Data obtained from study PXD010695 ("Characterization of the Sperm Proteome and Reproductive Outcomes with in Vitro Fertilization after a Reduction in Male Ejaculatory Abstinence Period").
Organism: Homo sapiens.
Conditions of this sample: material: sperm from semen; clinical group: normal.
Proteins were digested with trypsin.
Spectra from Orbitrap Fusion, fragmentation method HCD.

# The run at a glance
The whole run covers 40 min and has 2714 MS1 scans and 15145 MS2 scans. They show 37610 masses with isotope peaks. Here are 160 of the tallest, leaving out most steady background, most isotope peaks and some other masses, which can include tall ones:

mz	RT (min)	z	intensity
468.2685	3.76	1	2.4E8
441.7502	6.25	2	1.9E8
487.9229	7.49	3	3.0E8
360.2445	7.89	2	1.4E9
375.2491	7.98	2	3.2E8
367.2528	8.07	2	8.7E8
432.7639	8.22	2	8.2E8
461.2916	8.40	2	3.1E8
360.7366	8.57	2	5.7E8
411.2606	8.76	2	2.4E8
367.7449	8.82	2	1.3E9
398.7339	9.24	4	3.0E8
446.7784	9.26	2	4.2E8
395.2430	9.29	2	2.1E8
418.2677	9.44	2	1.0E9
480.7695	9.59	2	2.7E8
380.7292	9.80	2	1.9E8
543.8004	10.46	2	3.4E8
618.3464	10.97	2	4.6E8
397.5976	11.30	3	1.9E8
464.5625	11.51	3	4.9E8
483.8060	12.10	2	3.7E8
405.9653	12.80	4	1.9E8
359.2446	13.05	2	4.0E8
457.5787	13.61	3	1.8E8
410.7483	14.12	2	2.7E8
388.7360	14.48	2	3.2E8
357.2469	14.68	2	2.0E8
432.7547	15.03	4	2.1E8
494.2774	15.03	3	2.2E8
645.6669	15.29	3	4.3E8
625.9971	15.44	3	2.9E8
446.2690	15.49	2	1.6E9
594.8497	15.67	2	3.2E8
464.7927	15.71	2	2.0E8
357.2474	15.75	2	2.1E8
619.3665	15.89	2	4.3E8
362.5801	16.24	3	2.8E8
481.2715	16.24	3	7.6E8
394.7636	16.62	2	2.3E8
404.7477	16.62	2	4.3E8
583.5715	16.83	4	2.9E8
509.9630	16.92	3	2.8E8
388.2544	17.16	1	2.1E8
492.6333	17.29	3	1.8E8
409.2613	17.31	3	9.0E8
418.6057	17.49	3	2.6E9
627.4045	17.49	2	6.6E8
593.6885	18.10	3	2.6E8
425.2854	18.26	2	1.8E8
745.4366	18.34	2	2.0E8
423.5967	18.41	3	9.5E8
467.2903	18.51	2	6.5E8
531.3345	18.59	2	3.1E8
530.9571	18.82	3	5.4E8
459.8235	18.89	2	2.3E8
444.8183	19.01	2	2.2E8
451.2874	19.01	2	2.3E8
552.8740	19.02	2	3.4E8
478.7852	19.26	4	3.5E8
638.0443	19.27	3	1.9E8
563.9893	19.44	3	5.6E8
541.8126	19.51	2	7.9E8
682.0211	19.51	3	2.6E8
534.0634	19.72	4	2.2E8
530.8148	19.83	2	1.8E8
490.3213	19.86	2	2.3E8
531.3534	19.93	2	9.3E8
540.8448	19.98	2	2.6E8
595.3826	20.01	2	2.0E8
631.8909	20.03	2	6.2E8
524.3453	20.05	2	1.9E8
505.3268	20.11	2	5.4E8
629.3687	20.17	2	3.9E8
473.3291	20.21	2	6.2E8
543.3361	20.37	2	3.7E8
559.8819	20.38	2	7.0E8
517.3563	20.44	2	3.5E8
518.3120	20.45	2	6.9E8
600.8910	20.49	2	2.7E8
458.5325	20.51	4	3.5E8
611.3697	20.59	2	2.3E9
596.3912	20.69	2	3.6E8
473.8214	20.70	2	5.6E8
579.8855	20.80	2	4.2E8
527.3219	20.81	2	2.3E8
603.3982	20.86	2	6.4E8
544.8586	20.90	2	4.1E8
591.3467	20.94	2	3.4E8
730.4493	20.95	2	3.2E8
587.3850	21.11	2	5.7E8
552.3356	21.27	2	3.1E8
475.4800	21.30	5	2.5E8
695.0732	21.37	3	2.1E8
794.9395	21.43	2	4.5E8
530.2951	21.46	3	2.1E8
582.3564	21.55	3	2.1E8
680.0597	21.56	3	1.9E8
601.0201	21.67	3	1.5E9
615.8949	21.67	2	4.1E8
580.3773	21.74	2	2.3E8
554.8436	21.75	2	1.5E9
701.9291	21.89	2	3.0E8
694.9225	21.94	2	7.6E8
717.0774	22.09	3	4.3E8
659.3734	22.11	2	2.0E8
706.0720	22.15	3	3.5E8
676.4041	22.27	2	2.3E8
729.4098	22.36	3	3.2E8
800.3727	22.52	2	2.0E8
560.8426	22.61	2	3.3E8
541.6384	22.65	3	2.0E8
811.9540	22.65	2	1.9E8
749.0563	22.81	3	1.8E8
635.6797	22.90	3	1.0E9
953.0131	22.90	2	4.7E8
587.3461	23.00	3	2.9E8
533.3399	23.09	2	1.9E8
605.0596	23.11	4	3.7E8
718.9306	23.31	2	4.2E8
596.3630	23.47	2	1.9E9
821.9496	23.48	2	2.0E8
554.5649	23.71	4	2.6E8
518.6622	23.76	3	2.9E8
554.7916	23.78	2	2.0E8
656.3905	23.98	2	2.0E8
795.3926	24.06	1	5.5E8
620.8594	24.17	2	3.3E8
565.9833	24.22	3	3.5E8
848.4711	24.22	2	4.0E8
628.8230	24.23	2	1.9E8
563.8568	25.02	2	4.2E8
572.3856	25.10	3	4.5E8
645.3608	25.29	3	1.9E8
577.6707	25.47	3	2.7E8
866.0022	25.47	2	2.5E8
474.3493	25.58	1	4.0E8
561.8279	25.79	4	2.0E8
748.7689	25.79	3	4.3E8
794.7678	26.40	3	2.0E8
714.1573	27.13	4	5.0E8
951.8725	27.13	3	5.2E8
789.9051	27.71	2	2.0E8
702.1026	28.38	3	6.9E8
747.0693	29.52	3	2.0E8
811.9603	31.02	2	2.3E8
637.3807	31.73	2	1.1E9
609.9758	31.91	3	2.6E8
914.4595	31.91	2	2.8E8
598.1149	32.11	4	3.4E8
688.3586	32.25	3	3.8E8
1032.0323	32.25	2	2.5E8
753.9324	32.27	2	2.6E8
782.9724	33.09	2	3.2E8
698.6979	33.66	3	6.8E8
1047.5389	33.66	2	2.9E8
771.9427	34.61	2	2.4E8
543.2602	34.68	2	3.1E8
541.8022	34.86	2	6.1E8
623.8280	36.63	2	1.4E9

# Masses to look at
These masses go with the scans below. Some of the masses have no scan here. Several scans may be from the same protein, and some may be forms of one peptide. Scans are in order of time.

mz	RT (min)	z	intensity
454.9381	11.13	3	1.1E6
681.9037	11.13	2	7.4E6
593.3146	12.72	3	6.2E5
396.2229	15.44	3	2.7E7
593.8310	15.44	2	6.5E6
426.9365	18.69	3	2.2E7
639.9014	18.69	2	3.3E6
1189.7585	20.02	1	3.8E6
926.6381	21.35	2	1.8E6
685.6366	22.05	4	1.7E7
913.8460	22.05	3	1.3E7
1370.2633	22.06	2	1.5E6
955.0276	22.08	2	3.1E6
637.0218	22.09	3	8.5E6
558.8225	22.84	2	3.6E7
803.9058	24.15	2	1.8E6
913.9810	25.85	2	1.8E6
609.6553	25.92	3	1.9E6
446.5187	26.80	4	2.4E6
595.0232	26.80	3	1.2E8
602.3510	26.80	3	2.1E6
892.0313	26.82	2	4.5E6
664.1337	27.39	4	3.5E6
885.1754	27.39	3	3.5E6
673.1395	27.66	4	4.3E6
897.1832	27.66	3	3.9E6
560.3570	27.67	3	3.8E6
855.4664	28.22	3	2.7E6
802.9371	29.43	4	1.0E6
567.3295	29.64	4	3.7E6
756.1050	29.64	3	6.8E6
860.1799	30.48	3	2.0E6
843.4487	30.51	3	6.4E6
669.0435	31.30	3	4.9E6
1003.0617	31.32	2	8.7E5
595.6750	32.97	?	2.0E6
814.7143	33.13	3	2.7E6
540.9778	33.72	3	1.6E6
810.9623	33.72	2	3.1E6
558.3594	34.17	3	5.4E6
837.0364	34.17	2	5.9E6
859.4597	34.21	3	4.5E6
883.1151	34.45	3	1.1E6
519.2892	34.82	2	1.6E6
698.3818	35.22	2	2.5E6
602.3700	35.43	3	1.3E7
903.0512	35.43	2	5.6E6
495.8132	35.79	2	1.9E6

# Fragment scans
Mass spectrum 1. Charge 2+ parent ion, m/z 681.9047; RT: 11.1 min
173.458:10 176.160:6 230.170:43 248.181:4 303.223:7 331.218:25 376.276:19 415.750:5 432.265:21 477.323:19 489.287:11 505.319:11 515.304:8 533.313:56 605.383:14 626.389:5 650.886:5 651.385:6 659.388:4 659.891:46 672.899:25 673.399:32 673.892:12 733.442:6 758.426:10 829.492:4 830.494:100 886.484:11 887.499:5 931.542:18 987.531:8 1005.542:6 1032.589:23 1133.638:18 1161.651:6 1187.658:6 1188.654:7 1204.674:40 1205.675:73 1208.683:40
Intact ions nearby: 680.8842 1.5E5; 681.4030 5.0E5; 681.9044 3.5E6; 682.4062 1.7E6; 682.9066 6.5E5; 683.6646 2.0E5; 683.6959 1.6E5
Candidates, best first:
- (tmt)-TTTPQQTK(tmt) | 99%
From: Methionine--tRNA ligase, cytoplasmic (MARS1, P56192)
What each peak is:
ion	m/z
whole tag	230.170
a1	303.223
b1	331.218
y1	376.276
y5²⁺	415.750
b2	432.265
y2	477.323
a3	505.319
b3-H2O	515.304
b3	533.313
y3	605.383
precursor-H2O²⁺	672.899
precursor-H2O²⁺ 13C	673.399
y4	733.442
b5	758.426
y5	830.494
b6	886.484
y6	931.542
b7	987.531
y7	1032.589

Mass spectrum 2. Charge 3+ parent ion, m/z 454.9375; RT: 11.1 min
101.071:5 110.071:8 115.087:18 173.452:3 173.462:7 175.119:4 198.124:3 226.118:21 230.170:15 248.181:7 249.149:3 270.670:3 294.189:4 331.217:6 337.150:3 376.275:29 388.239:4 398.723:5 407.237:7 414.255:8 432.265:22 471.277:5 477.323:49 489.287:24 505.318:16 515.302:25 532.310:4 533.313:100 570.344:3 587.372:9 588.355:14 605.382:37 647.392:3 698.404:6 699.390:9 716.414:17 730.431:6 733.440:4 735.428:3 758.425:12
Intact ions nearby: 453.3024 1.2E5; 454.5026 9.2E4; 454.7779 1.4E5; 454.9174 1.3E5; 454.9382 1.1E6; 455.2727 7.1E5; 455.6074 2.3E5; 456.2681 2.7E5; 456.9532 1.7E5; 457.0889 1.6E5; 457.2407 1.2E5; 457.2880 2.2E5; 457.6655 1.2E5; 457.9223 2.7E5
Same neutral mass as scan 1, in a different charge state and at about the same time. Shared peaks include that scan's b1, b2, b3, b5, y1, y2, y3 and y4.
Candidates, best first:
- (tmt)-TTTPQQTK(tmt) | 99%
From: Methionine--tRNA ligase, cytoplasmic (MARS1, P56192)
What each peak is:
ion	m/z
imm Q	101.071
int PQ-CO	198.124
int PQ	226.118
whole tag	230.170
y3-H2O²⁺	294.189
b1	331.217
y1	376.275
y5-NH3²⁺	407.237
b2-H2O	414.255
b2	432.265
y2	477.323
a3	505.318
b3-H2O	515.302
b3	533.313
y3-H2O	587.372
y3-NH3	588.355
y3	605.382
y4-NH3	716.414
a5	730.431
y4	733.440
b5	758.425

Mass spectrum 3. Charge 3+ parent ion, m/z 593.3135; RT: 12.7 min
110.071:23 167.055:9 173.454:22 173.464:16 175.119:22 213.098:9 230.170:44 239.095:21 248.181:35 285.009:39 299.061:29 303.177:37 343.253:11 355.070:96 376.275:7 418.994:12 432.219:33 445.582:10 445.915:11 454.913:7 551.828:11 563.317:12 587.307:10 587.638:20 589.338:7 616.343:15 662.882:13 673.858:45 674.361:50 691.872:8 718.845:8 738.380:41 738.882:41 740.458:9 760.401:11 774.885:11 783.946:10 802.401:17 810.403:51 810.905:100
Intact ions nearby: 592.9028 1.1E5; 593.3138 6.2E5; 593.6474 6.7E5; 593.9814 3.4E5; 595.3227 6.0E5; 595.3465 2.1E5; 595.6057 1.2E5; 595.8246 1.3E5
Candidates, best first:
- (tmt)-LQNC(cam)K(tmt)EDEQR | 95%
From: Oxysterol-binding protein-related protein 9 (OSBPL9, Q96SU4)
What each peak is:
ion	m/z
y1	175.119
whole tag	230.170
y2	303.177
b1	343.253
y3	432.219
b5²⁺	551.828
precursor-H2O³⁺	587.307
precursor-NH3³⁺	587.638
b6²⁺	616.343
b7²⁺	673.858
b7²⁺ 13C	674.361
b8²⁺	738.380
b8²⁺ 13C	738.882
int QNC(cam)K(tmt)	760.401
b9²⁺	802.401

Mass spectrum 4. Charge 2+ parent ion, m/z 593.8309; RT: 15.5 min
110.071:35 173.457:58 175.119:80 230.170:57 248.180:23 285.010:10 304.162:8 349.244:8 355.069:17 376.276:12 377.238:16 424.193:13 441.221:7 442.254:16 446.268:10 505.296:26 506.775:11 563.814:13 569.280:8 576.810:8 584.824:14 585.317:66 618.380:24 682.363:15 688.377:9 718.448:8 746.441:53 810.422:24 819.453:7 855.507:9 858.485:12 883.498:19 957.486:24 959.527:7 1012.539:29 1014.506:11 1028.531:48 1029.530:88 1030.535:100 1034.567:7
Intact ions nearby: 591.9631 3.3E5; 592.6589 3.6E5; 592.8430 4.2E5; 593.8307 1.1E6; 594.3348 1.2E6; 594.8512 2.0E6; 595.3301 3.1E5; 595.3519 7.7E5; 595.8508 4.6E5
Candidates, best first:
- (tmt)-FQLQHER | 99%
From: Mitochondrial thiamine pyrophosphate carrier (SLC25A19, Q9HC21)
What each peak is:
ion	m/z
imm H	110.071
y1	175.119
whole tag	230.170
y2	304.162
a1	349.244
b1	377.238
y3-NH3	424.193
y3	441.221
b5²⁺	442.254
b2	505.296
b6²⁺	506.775
y4	569.280
precursor-H2O²⁺	584.824
precursor-NH3²⁺	585.317
b3	618.380
y5	682.363
a4	718.448
b4	746.441
y6	810.422
a5	855.507
b5	883.498
b6	1012.539

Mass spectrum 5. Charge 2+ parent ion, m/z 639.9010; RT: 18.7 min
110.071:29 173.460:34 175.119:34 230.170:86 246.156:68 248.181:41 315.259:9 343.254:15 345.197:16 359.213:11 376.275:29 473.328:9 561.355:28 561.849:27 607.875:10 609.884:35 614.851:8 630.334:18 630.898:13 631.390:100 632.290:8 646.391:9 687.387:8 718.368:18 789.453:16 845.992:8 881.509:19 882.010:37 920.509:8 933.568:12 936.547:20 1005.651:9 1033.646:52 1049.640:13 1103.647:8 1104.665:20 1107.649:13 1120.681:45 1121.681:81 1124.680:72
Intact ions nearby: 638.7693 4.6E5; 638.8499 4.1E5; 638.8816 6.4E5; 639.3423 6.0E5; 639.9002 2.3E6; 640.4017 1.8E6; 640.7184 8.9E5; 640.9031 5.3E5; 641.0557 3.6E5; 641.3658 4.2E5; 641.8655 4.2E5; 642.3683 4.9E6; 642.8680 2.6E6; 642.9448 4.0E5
Candidates, best first:
- (tmt)-IGK(tmt)FEAR | 75%
From: Eukaryotic translation initiation factor 3 subunit I (EIF3I, Q13347), if the peptide is right
What each peak is:
ion	m/z
y1	175.119
whole tag	230.170
y2	246.156
a1	315.259
b1	343.254
precursor-H2O²⁺	630.898
precursor-NH3²⁺	631.390
y6	936.547
a5	1005.651
b5	1033.646

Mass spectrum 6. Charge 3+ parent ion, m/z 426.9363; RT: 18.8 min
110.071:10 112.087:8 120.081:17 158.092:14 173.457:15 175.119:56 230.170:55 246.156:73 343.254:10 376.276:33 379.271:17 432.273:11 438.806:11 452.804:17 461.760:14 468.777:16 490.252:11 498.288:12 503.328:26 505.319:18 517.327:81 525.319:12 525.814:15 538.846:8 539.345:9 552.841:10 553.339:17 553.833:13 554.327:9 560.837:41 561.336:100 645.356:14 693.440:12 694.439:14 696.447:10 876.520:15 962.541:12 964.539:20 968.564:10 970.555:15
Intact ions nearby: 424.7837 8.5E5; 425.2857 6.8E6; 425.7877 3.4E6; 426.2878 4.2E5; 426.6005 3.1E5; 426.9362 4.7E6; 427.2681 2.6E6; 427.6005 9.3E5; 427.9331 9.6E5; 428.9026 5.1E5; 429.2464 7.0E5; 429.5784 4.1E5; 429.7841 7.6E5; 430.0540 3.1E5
Candidates, best first:
- (tmt)-IGK(tmt)FEAR | 98%
From: Eukaryotic translation initiation factor 3 subunit I (EIF3I, Q13347)
What each peak is:
ion	m/z
imm R-NH3	112.087
imm F	120.081
y1-NH3	158.092
y1	175.119
whole tag	230.170
y2	246.156
b1	343.254
b3²⁺	379.271
b4²⁺	452.804
y6²⁺	468.777
b5²⁺	517.327
b6²⁺	552.841

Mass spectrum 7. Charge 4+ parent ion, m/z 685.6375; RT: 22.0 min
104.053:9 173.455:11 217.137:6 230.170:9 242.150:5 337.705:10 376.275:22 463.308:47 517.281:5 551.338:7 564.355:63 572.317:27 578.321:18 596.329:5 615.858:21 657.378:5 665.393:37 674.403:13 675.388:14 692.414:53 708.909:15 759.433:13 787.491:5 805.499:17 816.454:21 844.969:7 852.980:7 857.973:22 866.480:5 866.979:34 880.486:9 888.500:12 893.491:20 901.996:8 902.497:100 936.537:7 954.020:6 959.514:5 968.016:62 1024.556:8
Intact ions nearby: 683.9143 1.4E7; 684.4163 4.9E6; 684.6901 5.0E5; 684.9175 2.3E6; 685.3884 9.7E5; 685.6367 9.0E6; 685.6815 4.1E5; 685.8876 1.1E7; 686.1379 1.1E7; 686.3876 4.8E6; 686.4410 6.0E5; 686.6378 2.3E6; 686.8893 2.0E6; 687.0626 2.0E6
Candidates, best first:
- (tmt)-SAELNK(tmt)EVSTNTAMIQTSK(tmt) | 99%
From: Keratin, type I cytoskeletal 13 (KRT13, P13646) (or a close relative), a common contaminant
What each peak is:
ion	m/z
imm M	104.053
whole tag	230.170
int IQ	242.150
y4-H2O²⁺	337.705
y1	376.275
y2	463.308
b3	517.281
b6²⁺	551.338
y3	564.355
b7²⁺	615.858
b8²⁺	665.393
y4-H2O	674.403
y4-NH3	675.388
y4	692.414
b9²⁺	708.909
b10²⁺	759.433
y5-H2O	787.491
y5	805.499
b11²⁺	816.454
b12-H2O²⁺	857.973
b12²⁺	866.979
b13-H2O²⁺	893.491
b13²⁺	902.497
y6	936.537
b14²⁺	968.016
b15²⁺	1024.556

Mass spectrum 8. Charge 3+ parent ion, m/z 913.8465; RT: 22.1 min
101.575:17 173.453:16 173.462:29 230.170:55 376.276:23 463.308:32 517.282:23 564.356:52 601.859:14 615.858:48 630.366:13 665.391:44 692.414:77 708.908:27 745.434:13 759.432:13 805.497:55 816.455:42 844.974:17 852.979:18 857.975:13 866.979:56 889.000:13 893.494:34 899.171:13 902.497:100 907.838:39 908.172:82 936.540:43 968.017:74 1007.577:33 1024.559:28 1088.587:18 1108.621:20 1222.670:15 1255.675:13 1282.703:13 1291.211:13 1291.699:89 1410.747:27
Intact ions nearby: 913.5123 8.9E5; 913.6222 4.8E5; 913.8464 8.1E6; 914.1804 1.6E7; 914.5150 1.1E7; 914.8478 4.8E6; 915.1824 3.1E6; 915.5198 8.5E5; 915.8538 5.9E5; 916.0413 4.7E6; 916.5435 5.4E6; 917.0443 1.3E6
The same neutral mass as scan 7, at another charge and at about the same time. The peaks in common include scan 7's b14²⁺, b15²⁺, y1, y2, y3, y4, y5 and y6.
Candidates, best first:
- (tmt)-SAELNK(tmt)EVSTNTAMIQTSK(tmt) | 99%
From: Keratin, type I cytoskeletal 13 (KRT13, P13646) (or a close relative), a common contaminant
What each peak is:
ion	m/z
whole tag	230.170
y1	376.276
y2	463.308
b3	517.282
y3	564.356
b7²⁺	615.858
b4	630.366
b8²⁺	665.391
y4	692.414
b9²⁺	708.908
b10²⁺	759.432
y5	805.497
b11²⁺	816.455
b12-H2O²⁺	857.975
b12²⁺	866.979
b13-H2O²⁺	893.494
b13²⁺	902.497
precursor-H2O³⁺	907.838
precursor-NH3³⁺	908.172
y6	936.540
b14²⁺	968.017
y7	1007.577
b15²⁺	1024.559
b16²⁺	1088.587
y8	1108.621
y9	1222.670
y11	1410.747

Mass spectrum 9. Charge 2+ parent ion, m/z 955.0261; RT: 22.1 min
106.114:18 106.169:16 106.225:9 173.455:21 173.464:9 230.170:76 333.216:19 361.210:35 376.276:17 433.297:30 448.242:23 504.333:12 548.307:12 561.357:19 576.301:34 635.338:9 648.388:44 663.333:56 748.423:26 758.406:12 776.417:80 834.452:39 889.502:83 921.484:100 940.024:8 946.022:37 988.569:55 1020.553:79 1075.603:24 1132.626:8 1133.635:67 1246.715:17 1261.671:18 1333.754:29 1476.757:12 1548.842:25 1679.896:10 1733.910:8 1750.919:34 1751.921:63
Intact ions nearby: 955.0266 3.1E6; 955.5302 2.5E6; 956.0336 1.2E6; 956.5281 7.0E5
Candidates, best first:
- (tmt)-MSQSIIVSGESGAGK(tmt) | 99%
From: Unconventional myosin-VI (MYO6, Q9UM54)
What each peak is:
ion	m/z
whole tag	230.170
a1	333.216
b1	361.210
y1	376.276
y2	433.297
b2	448.242
y3	504.333
a3	548.307
y4	561.357
b3	576.301
a4	635.338
y5	648.388
b4	663.333
a5	748.423
b5-H2O	758.406
b5	776.417
y7	834.452
b6	889.502
y8	921.484
precursor-H2O²⁺	946.022
b7	988.569
y9	1020.553
b8	1075.603
b9	1132.626
y10	1133.635
y11	1246.715
b10	1261.671
y12	1333.754
b13	1476.757
y14	1548.842

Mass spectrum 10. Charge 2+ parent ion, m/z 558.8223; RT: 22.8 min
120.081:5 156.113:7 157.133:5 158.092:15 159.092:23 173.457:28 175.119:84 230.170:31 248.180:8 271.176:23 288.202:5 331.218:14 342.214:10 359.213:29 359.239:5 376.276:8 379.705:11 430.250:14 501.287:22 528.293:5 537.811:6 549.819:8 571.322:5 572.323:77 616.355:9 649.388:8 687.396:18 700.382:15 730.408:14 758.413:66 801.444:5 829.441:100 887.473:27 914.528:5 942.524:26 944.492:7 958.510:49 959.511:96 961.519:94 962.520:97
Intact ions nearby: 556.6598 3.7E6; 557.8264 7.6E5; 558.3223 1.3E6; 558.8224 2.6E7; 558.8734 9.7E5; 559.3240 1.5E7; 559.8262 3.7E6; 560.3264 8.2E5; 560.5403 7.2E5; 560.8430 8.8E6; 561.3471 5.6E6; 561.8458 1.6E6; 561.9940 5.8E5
Candidates, best first:
- (tmt)-EAAAWALR | 99%
From: Sperm-associated antigen 6 (SPAG6, O75602)
What each peak is:
ion	m/z
y1-NH3	158.092
imm W	159.092
y1	175.119
whole tag	230.170
y2-NH3	271.176
y2	288.202
a1	331.218
y3-NH3	342.214
b1	359.213
y3	359.239
b2	430.250
b3	501.287
y4-NH3	528.293
precursor-H2O²⁺	549.819
b4	572.323
y5	616.355
y6	687.396
a6	801.444
b6	829.441
a7	914.528
b7	942.524

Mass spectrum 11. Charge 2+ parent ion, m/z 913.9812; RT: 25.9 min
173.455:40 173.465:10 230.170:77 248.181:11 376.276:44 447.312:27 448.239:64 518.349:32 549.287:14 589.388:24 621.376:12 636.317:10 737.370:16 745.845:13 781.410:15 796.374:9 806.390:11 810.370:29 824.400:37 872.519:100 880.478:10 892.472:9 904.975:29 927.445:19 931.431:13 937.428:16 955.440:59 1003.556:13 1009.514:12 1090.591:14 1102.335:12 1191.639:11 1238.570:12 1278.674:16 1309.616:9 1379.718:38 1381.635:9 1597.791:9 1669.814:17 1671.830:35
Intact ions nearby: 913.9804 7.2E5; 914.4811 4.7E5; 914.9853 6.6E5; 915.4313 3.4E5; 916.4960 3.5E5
Candidates, best first:
- (tmt)-W(diox)TSTSMPWAAAK(tmt) | 90%
From: Isoaspartyl peptidase/L-asparaginase (ASRGL1, Q7L266)
What each peak is:
ion	m/z
whole tag	230.170
y1	376.276
y2	447.312
b1	448.239
y3	518.349
b2	549.287
y4	589.388
b3	636.317
b4	737.370
b5-H2O	806.390
b5	824.400
y6	872.519
precursor-H2O²⁺	904.975
a6	927.445
b6-H2O	937.428
b6	955.440
y7	1003.556
y8	1090.591
y9	1191.639
b8	1238.570
y10	1278.674
b9	1309.616
y11	1379.718

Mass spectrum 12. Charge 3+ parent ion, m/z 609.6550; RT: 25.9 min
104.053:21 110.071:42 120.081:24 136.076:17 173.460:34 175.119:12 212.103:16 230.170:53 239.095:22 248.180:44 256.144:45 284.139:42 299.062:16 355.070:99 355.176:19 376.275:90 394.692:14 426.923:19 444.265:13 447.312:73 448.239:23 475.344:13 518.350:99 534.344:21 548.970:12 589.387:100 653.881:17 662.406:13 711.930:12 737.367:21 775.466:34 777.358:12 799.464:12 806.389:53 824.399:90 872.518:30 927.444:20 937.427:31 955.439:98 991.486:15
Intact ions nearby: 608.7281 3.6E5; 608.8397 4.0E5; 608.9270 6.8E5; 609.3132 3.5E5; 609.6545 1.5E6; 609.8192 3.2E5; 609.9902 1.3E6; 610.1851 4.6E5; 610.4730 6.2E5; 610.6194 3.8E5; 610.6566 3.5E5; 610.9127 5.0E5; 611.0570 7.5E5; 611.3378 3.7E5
Same neutral mass as scan 11, at another charge and at about the same time. Recurring here: scan 11's b4, b5, b6, y1, y2, y3, y4 and y6.
Candidates, best first:
- (tmt)-W(diox)TSTSMPWAAAK(tmt) | 90%
From: Isoaspartyl peptidase/L-asparaginase (ASRGL1, Q7L266)
What each peak is:
ion	m/z
imm M	104.053
whole tag	230.170
int PW-CO	256.144
int PW	284.139
int PWA	355.176
y1	376.275
y2	447.312
b1	448.239
y3	518.350
y4	589.387
b4	737.367
y5	775.466
b5-H2O	806.389
b5	824.399
y6	872.518
a6	927.444
b6-H2O	937.427
b6	955.439

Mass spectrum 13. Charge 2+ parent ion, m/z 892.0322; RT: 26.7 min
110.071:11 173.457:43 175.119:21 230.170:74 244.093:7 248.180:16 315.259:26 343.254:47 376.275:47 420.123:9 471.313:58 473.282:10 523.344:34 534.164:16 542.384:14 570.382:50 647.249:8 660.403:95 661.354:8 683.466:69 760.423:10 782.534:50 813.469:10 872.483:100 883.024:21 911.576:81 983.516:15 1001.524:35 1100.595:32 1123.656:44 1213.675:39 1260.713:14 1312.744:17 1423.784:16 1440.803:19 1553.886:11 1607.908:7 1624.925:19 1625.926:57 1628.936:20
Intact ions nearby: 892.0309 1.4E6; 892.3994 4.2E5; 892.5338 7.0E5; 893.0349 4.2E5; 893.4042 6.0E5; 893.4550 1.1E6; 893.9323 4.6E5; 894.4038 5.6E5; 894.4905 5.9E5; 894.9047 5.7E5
Candidates, best first:
- (tmt)-IQVLVEPDHFK(tmt) | 99%
From: Galectin-3 (LGALS3, P17931)
What each peak is:
ion	m/z
imm H	110.071
whole tag	230.170
a1	315.259
b1	343.254
y1	376.275
b2	471.313
y2	523.344
a3	542.384
b3	570.382
y3	660.403
b4	683.466
b5	782.534
y5	872.483
precursor-H2O²⁺	883.024
b6	911.576
y6-H2O	983.516
y6	1001.524
y7	1100.595
b8	1123.656
y8	1213.675
b9	1260.713
y9	1312.744
y10-NH3	1423.784
y10	1440.803

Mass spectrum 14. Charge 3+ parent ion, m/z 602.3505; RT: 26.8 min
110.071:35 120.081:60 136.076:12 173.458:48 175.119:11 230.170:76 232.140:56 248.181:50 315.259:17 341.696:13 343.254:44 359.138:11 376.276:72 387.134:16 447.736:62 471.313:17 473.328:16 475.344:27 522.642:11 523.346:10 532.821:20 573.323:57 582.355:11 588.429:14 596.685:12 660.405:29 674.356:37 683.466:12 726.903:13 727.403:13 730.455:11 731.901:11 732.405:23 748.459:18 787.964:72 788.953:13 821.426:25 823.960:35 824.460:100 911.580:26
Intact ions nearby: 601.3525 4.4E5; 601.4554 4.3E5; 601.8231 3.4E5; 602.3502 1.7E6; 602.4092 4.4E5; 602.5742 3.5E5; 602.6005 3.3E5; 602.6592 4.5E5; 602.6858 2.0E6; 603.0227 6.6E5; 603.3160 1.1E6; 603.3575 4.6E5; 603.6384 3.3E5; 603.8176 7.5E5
Compared with scan 13, this peptide measures about 21.98 Da heavier. The peaks in common include scan 13's b1, b2, b4, b6, y1, y2 and y3.
Candidates, best first:
- (tmt)-IQVLVEPDHFK(tmt), carrying a sodium ion in place of a proton (+21.982 Da) at an undetermined site | 90%
From: Galectin-3 (LGALS3, P17931)
What each peak is:
ion	m/z
imm H	110.071
imm F	120.081
whole tag	230.170
a1	315.259
b1	343.254
y1	376.276
y5²⁺	447.736
b2	471.313
y2	523.346
y3	660.405
b4	683.466
y10²⁺	731.901
b6	911.580

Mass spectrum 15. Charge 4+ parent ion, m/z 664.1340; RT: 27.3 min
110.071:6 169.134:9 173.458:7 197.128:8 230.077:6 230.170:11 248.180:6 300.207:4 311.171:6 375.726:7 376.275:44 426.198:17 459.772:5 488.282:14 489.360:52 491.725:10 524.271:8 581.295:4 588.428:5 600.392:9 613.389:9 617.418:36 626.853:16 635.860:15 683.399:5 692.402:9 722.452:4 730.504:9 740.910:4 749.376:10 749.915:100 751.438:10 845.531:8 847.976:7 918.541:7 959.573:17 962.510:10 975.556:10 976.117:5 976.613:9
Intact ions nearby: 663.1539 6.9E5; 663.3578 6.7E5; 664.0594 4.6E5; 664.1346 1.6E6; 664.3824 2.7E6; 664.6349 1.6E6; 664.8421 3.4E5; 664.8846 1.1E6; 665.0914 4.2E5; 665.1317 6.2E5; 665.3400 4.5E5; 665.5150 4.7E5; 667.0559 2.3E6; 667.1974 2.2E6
Candidates, best first:
- (tmt)-LAQAHPAGPPTLDPVNDLQLK(tmt) | 99%
From: Superkiller complex protein 2 (SKIC2, Q15477)
What each peak is:
ion	m/z
imm H	110.071
int PV-CO	169.134
int PV	197.128
int ND	230.077
whole tag	230.170
int PVN	311.171
b5²⁺	375.726
y1	376.275
int DPVN	426.198
b7²⁺	459.772
b8²⁺	488.282
y2	489.360
int PPTLD	524.271
y3-NH3	600.392
b4	613.389
y3	617.418
b11-H2O²⁺	626.853
b11²⁺	635.860
b12-H2O²⁺	683.399
b12²⁺	692.402
y4	730.504
b13-H2O²⁺	740.910
b13²⁺	749.915
y5	845.531
b15²⁺	847.976
b7	918.541
y6	959.573
b17²⁺	962.510
b8	975.556

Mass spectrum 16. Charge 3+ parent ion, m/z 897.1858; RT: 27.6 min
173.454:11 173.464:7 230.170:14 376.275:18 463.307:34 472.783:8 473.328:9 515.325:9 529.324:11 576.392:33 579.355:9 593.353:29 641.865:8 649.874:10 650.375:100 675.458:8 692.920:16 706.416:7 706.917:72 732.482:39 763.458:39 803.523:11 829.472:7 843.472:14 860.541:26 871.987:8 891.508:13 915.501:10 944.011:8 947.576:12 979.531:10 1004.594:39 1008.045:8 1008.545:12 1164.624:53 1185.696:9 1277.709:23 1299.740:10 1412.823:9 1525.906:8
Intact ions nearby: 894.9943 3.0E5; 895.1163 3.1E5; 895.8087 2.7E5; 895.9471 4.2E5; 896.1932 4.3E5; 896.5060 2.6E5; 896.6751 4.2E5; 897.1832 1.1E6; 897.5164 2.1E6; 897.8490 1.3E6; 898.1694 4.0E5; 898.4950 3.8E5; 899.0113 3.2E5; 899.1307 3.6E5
Candidates, best first:
- (tmt)-K(tmt)NENLQNLLC(cam)GSGAGVISK(tmt) | 99%
From: Mitochondrial thiamine pyrophosphate carrier (SLC25A19, Q9HC21)
What each peak is:
ion	m/z
whole tag	230.170
y1	376.275
y2	463.307
b4²⁺	472.783
b5²⁺	529.324
y3	576.392
b6²⁺	593.353
b7-NH3²⁺	641.865
b7²⁺	650.375
y4	675.458
b8²⁺	706.917
y5	732.482
b9²⁺	763.458
y6	803.523
b10²⁺	843.472
y7	860.541
b11²⁺	871.987
precursor-NH3³⁺	891.508
b12²⁺	915.501
b13²⁺	944.011
y8	947.576
b14²⁺	979.531
y9	1004.594
b15²⁺	1008.045
b15²⁺ 13C	1008.545
y10	1164.624
b6	1185.696
y11	1277.709
b7	1299.740
b8	1412.823
b9	1525.906

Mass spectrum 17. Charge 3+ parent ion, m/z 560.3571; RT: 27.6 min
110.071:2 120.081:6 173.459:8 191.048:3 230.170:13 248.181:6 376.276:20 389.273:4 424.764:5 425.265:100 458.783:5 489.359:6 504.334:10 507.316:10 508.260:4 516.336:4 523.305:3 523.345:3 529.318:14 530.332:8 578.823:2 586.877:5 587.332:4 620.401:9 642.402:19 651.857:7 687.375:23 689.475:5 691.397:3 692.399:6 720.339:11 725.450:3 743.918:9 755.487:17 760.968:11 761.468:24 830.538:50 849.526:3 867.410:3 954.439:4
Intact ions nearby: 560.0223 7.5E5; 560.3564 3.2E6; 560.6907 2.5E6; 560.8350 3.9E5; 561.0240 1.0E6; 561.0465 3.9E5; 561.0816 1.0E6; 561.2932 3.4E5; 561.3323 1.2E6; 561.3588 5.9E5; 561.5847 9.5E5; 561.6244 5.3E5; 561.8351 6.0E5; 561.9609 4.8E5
Candidates, best first:
- (tmt)-FK(tmt)DPLLMK(tmt) | 98%
From: Kinesin-associated protein 3 (KIFAP3, Q92845)
What each peak is:
ion	m/z
imm F	120.081
whole tag	230.170
y1	376.276
b3²⁺	425.265
y2	507.316
b5²⁺	530.332
b6²⁺	586.877
y3	620.401
y5	830.538
b3	849.526

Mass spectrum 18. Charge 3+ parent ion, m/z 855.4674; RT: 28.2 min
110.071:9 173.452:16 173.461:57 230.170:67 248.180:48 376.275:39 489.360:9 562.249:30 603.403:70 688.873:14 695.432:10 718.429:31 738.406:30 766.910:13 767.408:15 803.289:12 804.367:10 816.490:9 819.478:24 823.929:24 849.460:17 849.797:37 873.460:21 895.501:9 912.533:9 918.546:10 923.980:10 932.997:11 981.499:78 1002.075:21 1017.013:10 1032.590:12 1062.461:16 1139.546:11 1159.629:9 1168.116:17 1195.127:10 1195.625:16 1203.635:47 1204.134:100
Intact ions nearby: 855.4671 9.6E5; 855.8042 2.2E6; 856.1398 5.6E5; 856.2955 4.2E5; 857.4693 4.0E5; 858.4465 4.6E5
Candidates, best first:
- (tmt)-C(cam)GDLEEELK(tmt)NVTN(deam)NLK(tmt) | 99%
From: Tropomyosin alpha-4 chain (TPM4, P67936)
What each peak is:
ion	m/z
whole tag	230.170
y1	376.275
y2	489.360
b3	562.249
y3	603.403
y8²⁺	695.432
y4	718.429
b9²⁺	766.910
b9²⁺ 13C	767.408
y10²⁺	816.490
y5	819.478
b10²⁺	823.929
precursor-H2O³⁺	849.460
precursor-NH3³⁺	849.797
b11²⁺	873.460
y6	918.546
b12²⁺	923.980
b13²⁺	981.499
y13²⁺	1002.075
y7	1032.590
b7	1062.461

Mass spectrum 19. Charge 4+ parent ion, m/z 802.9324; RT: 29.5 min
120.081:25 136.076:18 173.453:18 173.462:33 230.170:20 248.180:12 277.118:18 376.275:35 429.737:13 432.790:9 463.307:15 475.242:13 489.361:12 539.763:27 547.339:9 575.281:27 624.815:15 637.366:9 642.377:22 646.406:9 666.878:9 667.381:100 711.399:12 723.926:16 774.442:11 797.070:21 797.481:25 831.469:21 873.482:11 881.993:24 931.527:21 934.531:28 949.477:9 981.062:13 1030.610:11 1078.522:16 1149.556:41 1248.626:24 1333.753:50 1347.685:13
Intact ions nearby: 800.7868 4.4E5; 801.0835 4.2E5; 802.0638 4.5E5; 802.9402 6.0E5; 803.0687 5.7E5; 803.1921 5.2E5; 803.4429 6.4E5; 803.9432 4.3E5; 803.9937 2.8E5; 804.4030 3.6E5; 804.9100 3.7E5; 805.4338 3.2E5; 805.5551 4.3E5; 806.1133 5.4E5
Candidates, best first:
- (tmt)-INNAC(cam)FEAVVVTNTIPQEDK(tmt)MK(tmt) | 90%
From: Ribose-phosphate pyrophosphokinase 1 (PRPS1, P60891)
What each peak is:
ion	m/z
imm F	120.081
whole tag	230.170
int FE	277.118
y1	376.275
y3²⁺	432.790
b4	642.377
y7²⁺	667.381
y8²⁺	723.926
y9²⁺	774.442
y10²⁺	831.469
y11-NH3²⁺	873.482
y11²⁺	881.993
y12²⁺	931.527
b6	949.477
y13²⁺	981.062
b7	1078.522
b8	1149.556
b9	1248.626
y7	1333.753
b10	1347.685

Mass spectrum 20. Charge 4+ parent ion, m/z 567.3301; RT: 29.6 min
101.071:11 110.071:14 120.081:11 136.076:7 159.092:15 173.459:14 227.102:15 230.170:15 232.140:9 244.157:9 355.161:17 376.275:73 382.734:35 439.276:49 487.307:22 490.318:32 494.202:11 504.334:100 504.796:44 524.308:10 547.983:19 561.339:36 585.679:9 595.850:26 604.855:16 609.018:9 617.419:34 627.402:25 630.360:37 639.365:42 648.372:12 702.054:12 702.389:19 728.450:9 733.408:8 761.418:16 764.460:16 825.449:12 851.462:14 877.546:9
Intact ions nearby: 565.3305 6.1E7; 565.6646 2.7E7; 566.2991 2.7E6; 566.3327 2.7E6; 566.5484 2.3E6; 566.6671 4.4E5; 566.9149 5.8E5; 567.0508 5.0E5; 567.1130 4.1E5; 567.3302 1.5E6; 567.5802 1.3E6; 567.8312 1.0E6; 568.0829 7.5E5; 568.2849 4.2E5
Candidates, best first:
- (tmt)-ANIVHLMLSSPEQIQK(tmt) | 99%
From: Exportin-2 (CSE1L, P55060)
What each peak is:
ion	m/z
imm Q	101.071
imm H	110.071
int PE	227.102
whole tag	230.170
y2-NH3²⁺	244.157
int PEQ	355.161
y1	376.275
b5²⁺	382.734
b6²⁺	439.276
y2-NH3	487.307
y2	504.334
b7²⁺	504.796
b8²⁺	561.339
b9-H2O²⁺	595.850
b9²⁺	604.855
y3	617.419
b4	627.402
b10-H2O²⁺	639.365
b10²⁺	648.372
y4-NH3	728.450
b12²⁺	761.418
b5	764.460
b13²⁺	825.449
b6	877.546

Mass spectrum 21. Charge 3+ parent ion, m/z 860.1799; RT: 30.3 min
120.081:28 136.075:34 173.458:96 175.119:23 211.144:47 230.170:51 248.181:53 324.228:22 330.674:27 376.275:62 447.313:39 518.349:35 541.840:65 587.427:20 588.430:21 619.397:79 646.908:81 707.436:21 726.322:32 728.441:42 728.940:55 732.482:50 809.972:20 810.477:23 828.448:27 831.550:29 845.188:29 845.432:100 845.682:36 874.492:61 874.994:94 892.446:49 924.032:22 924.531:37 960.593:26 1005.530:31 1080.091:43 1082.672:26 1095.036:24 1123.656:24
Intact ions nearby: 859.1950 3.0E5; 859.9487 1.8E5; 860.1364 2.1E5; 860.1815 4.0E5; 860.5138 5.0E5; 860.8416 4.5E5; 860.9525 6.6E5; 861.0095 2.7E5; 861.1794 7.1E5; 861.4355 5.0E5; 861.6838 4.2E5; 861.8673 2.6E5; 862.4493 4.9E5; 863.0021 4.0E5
Candidates, best first:
- (tmt)-K(tmt)PVGGNAPLYYEVLTAAK(tmt) | 99%
From: Sperm-associated antigen 17 (SPAG17, Q6Q759)
What each peak is:
ion	m/z
imm Y	136.075
int PL	211.144
whole tag	230.170
y1	376.275
y2	447.313
y3	518.349
b7²⁺	541.840
b1	587.427
y4	619.397
b9²⁺	646.908
b10²⁺	728.441
b10²⁺ 13C	728.940
y5	732.482
b11²⁺	809.972
b11²⁺ 13C	810.477
y6	831.550
b12²⁺	874.492
b12²⁺ 13C	874.994
b13²⁺	924.032
b13²⁺ 13C	924.531
y7	960.593
b7	1082.672
y8	1123.656

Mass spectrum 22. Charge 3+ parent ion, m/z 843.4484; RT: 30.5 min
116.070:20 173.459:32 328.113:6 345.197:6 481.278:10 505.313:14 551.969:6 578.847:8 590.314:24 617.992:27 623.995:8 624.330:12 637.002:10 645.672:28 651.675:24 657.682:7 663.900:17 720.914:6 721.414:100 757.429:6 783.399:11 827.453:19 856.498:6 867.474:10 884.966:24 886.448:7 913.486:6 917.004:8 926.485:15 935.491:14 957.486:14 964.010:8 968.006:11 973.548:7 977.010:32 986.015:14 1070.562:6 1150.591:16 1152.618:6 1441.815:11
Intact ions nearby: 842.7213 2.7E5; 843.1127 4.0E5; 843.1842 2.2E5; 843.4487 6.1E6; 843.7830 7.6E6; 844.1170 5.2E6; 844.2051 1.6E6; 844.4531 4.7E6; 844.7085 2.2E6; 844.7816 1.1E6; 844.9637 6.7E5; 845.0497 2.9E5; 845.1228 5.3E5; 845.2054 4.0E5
Candidates, best first:
- (tmt)-DGK(tmt)LHFGIDPDDTTITDLP | 99%
From: Isoaspartyl peptidase/L-asparaginase (ASRGL1, Q7L266)
What each peak is:
ion	m/z
y1	116.070
int DPD	328.113
b1	345.197
b5²⁺	505.313
b6²⁺	578.847
b8²⁺	663.900
b9²⁺	721.414
b11²⁺	827.453
b12²⁺	884.966
b13-H2O²⁺	926.485
b13²⁺	935.491
b14-H2O²⁺	977.010
b14²⁺	986.015
b17²⁺	1150.591
b9	1441.815

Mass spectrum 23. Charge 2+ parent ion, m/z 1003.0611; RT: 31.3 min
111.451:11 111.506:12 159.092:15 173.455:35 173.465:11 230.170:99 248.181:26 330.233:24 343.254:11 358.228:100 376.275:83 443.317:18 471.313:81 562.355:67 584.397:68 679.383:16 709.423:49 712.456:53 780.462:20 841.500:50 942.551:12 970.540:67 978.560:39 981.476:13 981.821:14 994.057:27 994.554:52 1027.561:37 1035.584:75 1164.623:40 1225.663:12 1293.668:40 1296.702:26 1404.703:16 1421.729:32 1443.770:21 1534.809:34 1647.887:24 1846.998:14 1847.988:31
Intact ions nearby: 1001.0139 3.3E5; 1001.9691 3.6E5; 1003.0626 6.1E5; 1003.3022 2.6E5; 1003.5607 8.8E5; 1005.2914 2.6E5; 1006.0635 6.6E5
Candidates, best first:
- (tmt)-QILQEEGPTAFWK(tmt) | 99%
From: Mitochondrial thiamine pyrophosphate carrier (SLC25A19, Q9HC21)
What each peak is:
ion	m/z
imm W	159.092
whole tag	230.170
a1	330.233
b1	358.228
y1	376.275
a2	443.317
b2	471.313
y2	562.355
b3	584.397
y3	709.423
b4	712.456
y4	780.462
b5	841.500
a6	942.551
b6	970.540
y6	978.560
precursor-H2O²⁺	994.057
precursor-NH3²⁺	994.554
b7	1027.561
y7	1035.584
y8	1164.623
b9	1225.663
y9	1293.668
b10	1296.702
y10-NH3	1404.703
y10	1421.729
b11	1443.770
y11	1534.809
y12	1647.887

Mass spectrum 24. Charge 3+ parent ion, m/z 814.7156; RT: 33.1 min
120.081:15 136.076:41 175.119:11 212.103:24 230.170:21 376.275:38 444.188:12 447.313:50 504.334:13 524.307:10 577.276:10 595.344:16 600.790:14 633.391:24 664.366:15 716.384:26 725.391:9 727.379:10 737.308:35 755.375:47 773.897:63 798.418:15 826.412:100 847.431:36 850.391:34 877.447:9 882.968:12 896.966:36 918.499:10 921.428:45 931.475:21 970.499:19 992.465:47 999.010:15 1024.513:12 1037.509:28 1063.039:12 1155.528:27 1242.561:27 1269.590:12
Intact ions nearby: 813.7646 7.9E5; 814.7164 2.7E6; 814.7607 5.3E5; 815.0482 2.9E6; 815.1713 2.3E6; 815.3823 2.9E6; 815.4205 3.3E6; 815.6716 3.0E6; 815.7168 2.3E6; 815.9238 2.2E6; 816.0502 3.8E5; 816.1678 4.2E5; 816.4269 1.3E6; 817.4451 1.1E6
Candidates, best first:
- (tmt)-FFAC(cam)APNYSYAALC(cam)EC(cam)LR | 99%
From: NudC domain-containing protein 1 (NUDCD1, Q96RS6)
What each peak is:
ion	m/z
imm F	120.081
imm Y	136.076
y1	175.119
int PN	212.103
whole tag	230.170
b2	524.307
y4	577.276
b3	595.344
a4	727.379
y5	737.308
b4	755.375
a5	798.418
b5	826.412
y6	850.391
y7	921.428
y8	992.465
b7	1037.509
y9	1155.528
y10	1242.561
b9-H2O	1269.590

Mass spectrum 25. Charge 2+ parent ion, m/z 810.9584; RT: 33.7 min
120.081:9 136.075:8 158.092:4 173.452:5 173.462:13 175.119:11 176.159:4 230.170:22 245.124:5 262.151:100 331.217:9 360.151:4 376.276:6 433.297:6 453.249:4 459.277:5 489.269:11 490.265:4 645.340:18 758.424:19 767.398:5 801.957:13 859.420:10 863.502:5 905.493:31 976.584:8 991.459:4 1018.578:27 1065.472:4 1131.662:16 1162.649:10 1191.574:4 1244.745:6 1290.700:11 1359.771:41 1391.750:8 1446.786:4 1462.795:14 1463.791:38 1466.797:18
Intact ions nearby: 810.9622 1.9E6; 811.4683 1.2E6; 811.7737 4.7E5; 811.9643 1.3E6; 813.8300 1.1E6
Candidates, best first:
- (tmt)-TQGELFLLLDSR | 90%
From: Superkiller complex protein 2 (SKIC2, Q15477)
What each peak is:
ion	m/z
imm F	120.081
y1-NH3	158.092
y1	175.119
whole tag	230.170
y2-NH3	245.124
y2	262.151
b1	331.217
y3-NH3	360.151
b2	459.277
y4	490.265
b4	645.340
b5	758.424
precursor-H2O²⁺	801.957
y7	863.502
b6	905.493
y8	976.584
b7	1018.578
b8	1131.662
y10	1162.649
b9	1244.745
y11	1290.700
b10	1359.771

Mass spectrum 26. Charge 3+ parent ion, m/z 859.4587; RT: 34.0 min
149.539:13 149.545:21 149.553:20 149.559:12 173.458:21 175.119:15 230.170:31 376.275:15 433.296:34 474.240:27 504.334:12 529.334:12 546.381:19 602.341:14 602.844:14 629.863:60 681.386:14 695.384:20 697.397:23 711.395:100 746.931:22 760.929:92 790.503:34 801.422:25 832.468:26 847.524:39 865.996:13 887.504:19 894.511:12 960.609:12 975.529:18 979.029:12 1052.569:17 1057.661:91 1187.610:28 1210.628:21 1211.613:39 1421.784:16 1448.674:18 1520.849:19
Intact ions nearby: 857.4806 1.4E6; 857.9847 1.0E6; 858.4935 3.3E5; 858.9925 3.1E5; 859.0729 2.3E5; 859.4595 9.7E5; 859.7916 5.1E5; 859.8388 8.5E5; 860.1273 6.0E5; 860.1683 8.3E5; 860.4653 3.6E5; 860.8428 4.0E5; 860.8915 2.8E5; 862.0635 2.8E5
Candidates, best first:
- (tmt)-EDFPQK(tmt)WPDLLTEMVNR | 90%
From: Exportin-2 (CSE1L, P55060)
What each peak is:
ion	m/z
y1	175.119
whole tag	230.170
b2	474.240
b6²⁺	602.341
b6²⁺ 13C	602.844
b7²⁺	695.384
b9²⁺	801.422
y8	975.529
y10	1187.610

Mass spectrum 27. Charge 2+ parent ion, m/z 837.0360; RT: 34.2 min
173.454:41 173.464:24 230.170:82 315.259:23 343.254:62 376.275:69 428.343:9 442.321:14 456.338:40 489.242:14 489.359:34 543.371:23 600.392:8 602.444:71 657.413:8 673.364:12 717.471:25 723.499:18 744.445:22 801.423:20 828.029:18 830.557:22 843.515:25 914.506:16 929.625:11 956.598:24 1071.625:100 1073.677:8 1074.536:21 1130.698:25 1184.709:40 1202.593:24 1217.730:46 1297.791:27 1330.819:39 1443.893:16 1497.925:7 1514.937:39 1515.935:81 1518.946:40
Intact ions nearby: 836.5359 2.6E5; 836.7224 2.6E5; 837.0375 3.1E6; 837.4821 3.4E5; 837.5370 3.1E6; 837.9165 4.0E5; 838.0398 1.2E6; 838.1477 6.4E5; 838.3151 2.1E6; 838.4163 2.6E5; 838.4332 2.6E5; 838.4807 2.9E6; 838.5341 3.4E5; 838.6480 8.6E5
Candidates, best first:
- (tmt)-LLSGGSVLDIIK(tmt) | 99%
From: Serine/threonine-protein kinase OSR1 (OXSR1, O95747)
What each peak is:
ion	m/z
whole tag	230.170
a1	315.259
b1	343.254
y1	376.275
a2	428.343
b2	456.338
y2	489.359
b3	543.371
b4	600.392
y3	602.444
b5	657.413
y4	717.471
b6	744.445
precursor-H2O²⁺	828.029
y5	830.557
b7	843.515
y6	929.625
b8	956.598
b9	1071.625
y8	1073.677
y9	1130.698
b10	1184.709
y10	1217.730
b11	1297.791
y11	1330.819

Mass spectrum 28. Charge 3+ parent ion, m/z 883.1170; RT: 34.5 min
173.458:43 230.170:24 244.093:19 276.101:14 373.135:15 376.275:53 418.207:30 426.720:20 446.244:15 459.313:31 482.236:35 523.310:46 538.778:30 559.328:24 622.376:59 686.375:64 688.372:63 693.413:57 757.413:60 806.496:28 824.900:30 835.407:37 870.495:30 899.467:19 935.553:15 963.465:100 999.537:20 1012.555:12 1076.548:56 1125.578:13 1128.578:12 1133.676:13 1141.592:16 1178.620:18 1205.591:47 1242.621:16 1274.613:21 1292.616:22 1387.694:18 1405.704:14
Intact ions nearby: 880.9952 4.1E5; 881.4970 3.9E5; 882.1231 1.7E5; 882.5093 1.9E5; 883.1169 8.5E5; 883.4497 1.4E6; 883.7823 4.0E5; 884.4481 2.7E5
Candidates, best first:
- (tmt)-TDLEM(ox)QIESLNEELAYM(ox)K(tmt) | 99%
From: Keratin, type I cytoskeletal 13 (KRT13, P13646) (or a close relative), a common contaminant
What each peak is:
ion	m/z
whole tag	230.170
int NE	244.093
int M(ox)Q	276.101
int NEE	373.135
y1	376.275
b2	446.244
y2-CH4SO	459.313
y2	523.310
b3	559.328
y3-CH4SO	622.376
y3	686.375
b4	688.372
y4-CH4SO	693.413
y4	757.413
y5-CH4SO	806.496
b5	835.407
y5	870.495
b6-CH4SO	899.467
b6	963.465
y6	999.537
b7-CH4SO	1012.555
b7	1076.548
y7	1128.578
b8-CH4SO	1141.592
y8-CH4SO	1178.620
b8	1205.591
y8	1242.621
b9-H2O	1274.613
b9	1292.616
b10-H2O	1387.694
b10	1405.704

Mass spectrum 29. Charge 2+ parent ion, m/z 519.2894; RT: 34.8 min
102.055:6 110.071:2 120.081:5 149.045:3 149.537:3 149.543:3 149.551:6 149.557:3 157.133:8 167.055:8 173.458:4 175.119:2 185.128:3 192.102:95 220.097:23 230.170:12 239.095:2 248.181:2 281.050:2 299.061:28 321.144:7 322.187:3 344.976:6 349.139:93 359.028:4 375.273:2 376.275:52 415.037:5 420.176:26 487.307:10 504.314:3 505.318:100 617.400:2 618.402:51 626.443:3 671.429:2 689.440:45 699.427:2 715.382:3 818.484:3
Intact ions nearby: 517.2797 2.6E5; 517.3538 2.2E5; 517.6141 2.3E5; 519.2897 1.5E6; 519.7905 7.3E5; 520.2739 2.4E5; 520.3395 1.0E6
Candidates, best first: no reliable match

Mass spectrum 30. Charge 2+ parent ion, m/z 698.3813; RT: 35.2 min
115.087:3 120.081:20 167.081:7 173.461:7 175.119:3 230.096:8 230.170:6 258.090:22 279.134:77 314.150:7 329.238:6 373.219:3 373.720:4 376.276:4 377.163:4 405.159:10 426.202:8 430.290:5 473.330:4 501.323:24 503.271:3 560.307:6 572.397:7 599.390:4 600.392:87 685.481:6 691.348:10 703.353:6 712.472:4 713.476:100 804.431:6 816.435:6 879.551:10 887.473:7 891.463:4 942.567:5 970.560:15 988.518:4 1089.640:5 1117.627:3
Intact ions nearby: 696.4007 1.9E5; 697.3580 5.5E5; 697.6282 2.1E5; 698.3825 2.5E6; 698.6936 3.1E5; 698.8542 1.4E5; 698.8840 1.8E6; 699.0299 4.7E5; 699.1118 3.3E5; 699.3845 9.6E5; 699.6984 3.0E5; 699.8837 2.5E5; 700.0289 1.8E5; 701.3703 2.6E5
Candidates, best first:
- (tmt)-VTAVIPC(cam)FPY | 99%
From: Ribose-phosphate pyrophosphokinase 1 (PRPS1, P60891) (or a close relative)
What each peak is:
ion	m/z
imm F	120.081
int PC(cam)-CO	230.096
whole tag	230.170
int PC(cam)	258.090
y2	279.134
b1	329.238
int PC(cam)F	405.159
y3	426.202
b2	430.290
a3	473.330
b3	501.323
a4	572.397
b4	600.392
a5	685.481
b5	713.476
a7	942.567
b7	970.560
a8	1089.640
b8	1117.627

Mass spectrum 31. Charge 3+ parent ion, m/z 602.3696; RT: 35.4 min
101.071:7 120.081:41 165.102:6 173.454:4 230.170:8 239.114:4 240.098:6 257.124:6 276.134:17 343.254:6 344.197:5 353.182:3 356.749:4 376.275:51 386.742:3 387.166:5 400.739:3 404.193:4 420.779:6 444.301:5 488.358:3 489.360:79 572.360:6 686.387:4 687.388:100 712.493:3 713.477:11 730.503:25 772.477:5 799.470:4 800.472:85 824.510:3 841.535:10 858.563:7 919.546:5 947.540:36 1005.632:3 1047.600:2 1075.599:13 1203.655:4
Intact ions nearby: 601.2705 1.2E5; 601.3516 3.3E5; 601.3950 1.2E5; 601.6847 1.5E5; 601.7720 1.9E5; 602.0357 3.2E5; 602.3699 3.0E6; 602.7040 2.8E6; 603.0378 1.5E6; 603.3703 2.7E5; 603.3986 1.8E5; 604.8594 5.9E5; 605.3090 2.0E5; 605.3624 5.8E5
Candidates, best first:
- (tmt)-ITQDIFQQLLK(tmt) | 99%
From: Methionine--tRNA ligase, cytoplasmic (MARS1, P56192)
What each peak is:
ion	m/z
imm Q	101.071
imm F	120.081
whole tag	230.170
int QQ	257.124
int FQ	276.134
b1	343.254
y1	376.275
int FQQ	404.193
b2	444.301
y2	489.360
b3	572.360
b4	687.388
y4-H2O	712.493
y4-NH3	713.477
y4	730.503
a5	772.477
b5	800.472
y5-NH3	841.535
y5	858.563
a6	919.546
b6	947.540
y6	1005.632
a7	1047.600
b7	1075.599
b8	1203.655

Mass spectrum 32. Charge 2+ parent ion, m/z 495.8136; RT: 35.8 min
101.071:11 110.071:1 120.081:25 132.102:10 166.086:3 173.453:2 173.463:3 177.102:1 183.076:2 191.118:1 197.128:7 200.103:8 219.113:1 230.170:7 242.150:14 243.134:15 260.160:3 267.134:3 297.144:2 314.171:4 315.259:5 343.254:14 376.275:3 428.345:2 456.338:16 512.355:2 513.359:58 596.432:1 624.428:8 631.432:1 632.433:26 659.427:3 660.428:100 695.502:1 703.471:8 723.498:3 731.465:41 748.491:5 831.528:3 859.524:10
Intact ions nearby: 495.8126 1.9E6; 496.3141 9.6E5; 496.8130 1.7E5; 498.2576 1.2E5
Candidates, best first:
- (tmt)-LIGFAQL | 99%
From: Serine/threonine-protein kinase OSR1 (OXSR1, O95747) (or a close relative)
What each peak is:
ion	m/z
imm Q	101.071
imm F	120.081
y1	132.102
int FA-CO	191.118
int AQ	200.103
int FA	219.113
whole tag	230.170
y2-H2O	242.150
y2-NH3	243.134
y2	260.160
y3-NH3	314.171
a1	315.259
b1	343.254
a2	428.345
b2	456.338
b3	513.359
a4	632.433
b4	660.428
a5	703.471
b5	731.465
a6	831.528
b6	859.524

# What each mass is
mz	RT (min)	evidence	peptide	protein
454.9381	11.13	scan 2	(tmt)-TTTPQQTK(tmt)	MARS1
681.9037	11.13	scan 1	(tmt)-TTTPQQTK(tmt)	MARS1
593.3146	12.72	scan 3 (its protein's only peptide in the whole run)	(tmt)-LQNC(cam)K(tmt)EDEQR	OSBPL9 (rests on one peptide)
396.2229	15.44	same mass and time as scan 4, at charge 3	(tmt)-FQLQHER	SLC25A19
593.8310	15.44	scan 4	(tmt)-FQLQHER	SLC25A19
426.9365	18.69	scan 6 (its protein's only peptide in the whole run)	(tmt)-IGK(tmt)FEAR	EIF3I (rests on one peptide)
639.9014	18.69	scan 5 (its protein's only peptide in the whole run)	(tmt)-IGK(tmt)FEAR (uncertain)	EIF3I, if the peptide is right (rests on one peptide)
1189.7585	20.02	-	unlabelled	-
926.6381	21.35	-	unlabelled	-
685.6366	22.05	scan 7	(tmt)-SAELNK(tmt)EVSTNTAMIQTSK(tmt)	KRT13 (or a close relative), a contaminant
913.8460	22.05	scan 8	(tmt)-SAELNK(tmt)EVSTNTAMIQTSK(tmt)	KRT13 (or a close relative), a contaminant
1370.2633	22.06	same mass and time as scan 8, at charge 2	(tmt)-SAELNK(tmt)EVSTNTAMIQTSK(tmt)	KRT13 (or a close relative), a contaminant
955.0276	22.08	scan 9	(tmt)-MSQSIIVSGESGAGK(tmt)	MYO6
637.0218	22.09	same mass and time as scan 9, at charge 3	(tmt)-MSQSIIVSGESGAGK(tmt)	MYO6
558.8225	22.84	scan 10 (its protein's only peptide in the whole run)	(tmt)-EAAAWALR	SPAG6 (rests on one peptide)
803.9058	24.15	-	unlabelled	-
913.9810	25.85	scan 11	(tmt)-W(diox)TSTSMPWAAAK(tmt)	ASRGL1
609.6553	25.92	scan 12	(tmt)-W(diox)TSTSMPWAAAK(tmt)	ASRGL1
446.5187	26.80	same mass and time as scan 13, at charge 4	(tmt)-IQVLVEPDHFK(tmt)	LGALS3
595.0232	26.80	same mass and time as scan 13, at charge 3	(tmt)-IQVLVEPDHFK(tmt)	LGALS3
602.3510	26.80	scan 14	(tmt)-IQVLVEPDHFK(tmt) + a sodium ion in place of a proton (+21.982 Da) (site open)	LGALS3
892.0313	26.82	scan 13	(tmt)-IQVLVEPDHFK(tmt)	LGALS3
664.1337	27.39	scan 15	(tmt)-LAQAHPAGPPTLDPVNDLQLK(tmt)	SKIC2
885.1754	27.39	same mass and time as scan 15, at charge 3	(tmt)-LAQAHPAGPPTLDPVNDLQLK(tmt)	SKIC2
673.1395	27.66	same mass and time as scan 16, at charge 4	(tmt)-K(tmt)NENLQNLLC(cam)GSGAGVISK(tmt)	SLC25A19
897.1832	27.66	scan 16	(tmt)-K(tmt)NENLQNLLC(cam)GSGAGVISK(tmt)	SLC25A19
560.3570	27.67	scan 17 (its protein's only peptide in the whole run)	(tmt)-FK(tmt)DPLLMK(tmt)	KIFAP3 (rests on one peptide)
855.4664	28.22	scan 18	(tmt)-C(cam)GDLEEELK(tmt)NVTN(deam)NLK(tmt)	TPM4
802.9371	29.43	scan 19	(tmt)-INNAC(cam)FEAVVVTNTIPQEDK(tmt)MK(tmt)	PRPS1
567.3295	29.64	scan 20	(tmt)-ANIVHLMLSSPEQIQK(tmt)	CSE1L
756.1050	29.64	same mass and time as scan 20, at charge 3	(tmt)-ANIVHLMLSSPEQIQK(tmt)	CSE1L
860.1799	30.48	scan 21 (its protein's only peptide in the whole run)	(tmt)-K(tmt)PVGGNAPLYYEVLTAAK(tmt)	SPAG17 (rests on one peptide)
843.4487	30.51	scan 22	(tmt)-DGK(tmt)LHFGIDPDDTTITDLP	ASRGL1
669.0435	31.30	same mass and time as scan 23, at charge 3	(tmt)-QILQEEGPTAFWK(tmt)	SLC25A19
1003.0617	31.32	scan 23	(tmt)-QILQEEGPTAFWK(tmt)	SLC25A19
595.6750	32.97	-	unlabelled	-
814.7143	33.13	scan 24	(tmt)-FFAC(cam)APNYSYAALC(cam)EC(cam)LR	NUDCD1
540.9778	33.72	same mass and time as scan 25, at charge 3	(tmt)-TQGELFLLLDSR	SKIC2
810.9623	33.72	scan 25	(tmt)-TQGELFLLLDSR	SKIC2
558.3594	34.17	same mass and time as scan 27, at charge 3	(tmt)-LLSGGSVLDIIK(tmt)	OXSR1
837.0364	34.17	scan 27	(tmt)-LLSGGSVLDIIK(tmt)	OXSR1
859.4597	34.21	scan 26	(tmt)-EDFPQK(tmt)WPDLLTEMVNR	CSE1L
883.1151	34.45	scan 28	(tmt)-TDLEM(ox)QIESLNEELAYM(ox)K(tmt)	KRT13 (or a close relative), a contaminant
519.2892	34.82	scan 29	unlabelled	-
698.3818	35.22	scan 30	(tmt)-VTAVIPC(cam)FPY	PRPS1 (or a close relative)
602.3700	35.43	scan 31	(tmt)-ITQDIFQQLLK(tmt)	MARS1
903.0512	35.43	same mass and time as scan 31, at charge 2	(tmt)-ITQDIFQQLLK(tmt)	MARS1
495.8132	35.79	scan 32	(tmt)-LIGFAQL	OXSR1 (or a close relative)

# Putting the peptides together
- Scans 1, 2 and 31: 2 peptides of Methionine--tRNA ligase, cytoplasmic (MARS1, P56192). These scans cover residues 357-375 of its 900 residues.
- Scans 4, 16 and 23: 3 peptides of Mitochondrial thiamine pyrophosphate carrier (SLC25A19, Q9HC21). These scans cover residues 43-49, 68-80 and 213-231 of its 320 residues.
- Scans 7, 8 and 28: 2 peptides of Keratin, type I cytoskeletal 13 (KRT13, P13646), a common contaminant. These scans cover residues 223-240 and 300-318 of its 458 residues. 1 of the peptides could also come from a close relative.
- Scans 11, 12 and 22: 2 peptides of Isoaspartyl peptidase/L-asparaginase (ASRGL1, Q7L266). These scans cover residues 278-308 of its 308 residues.
- Scans 15 and 25: 2 peptides of Superkiller complex protein 2 (SKIC2, Q15477). These scans cover residues 499-510 and 971-991 of its 1246 residues.
- Scans 19 and 30: 2 peptides of Ribose-phosphate pyrophosphokinase 1 (PRPS1, P60891). These scans cover residues 85-94 and 261-282 of its 318 residues. 1 of the peptides could also come from a close relative.
- Scans 20 and 26: 2 peptides of Exportin-2 (CSE1L, P55060). These scans cover residues 94-109 and 121-137 of its 971 residues.
- Scans 27 and 32: 2 peptides of Serine/threonine-protein kinase OSR1 (OXSR1, O95747). These scans cover residues 94-105 and 518-524 of its 527 residues. 1 of the peptides could also come from a close relative.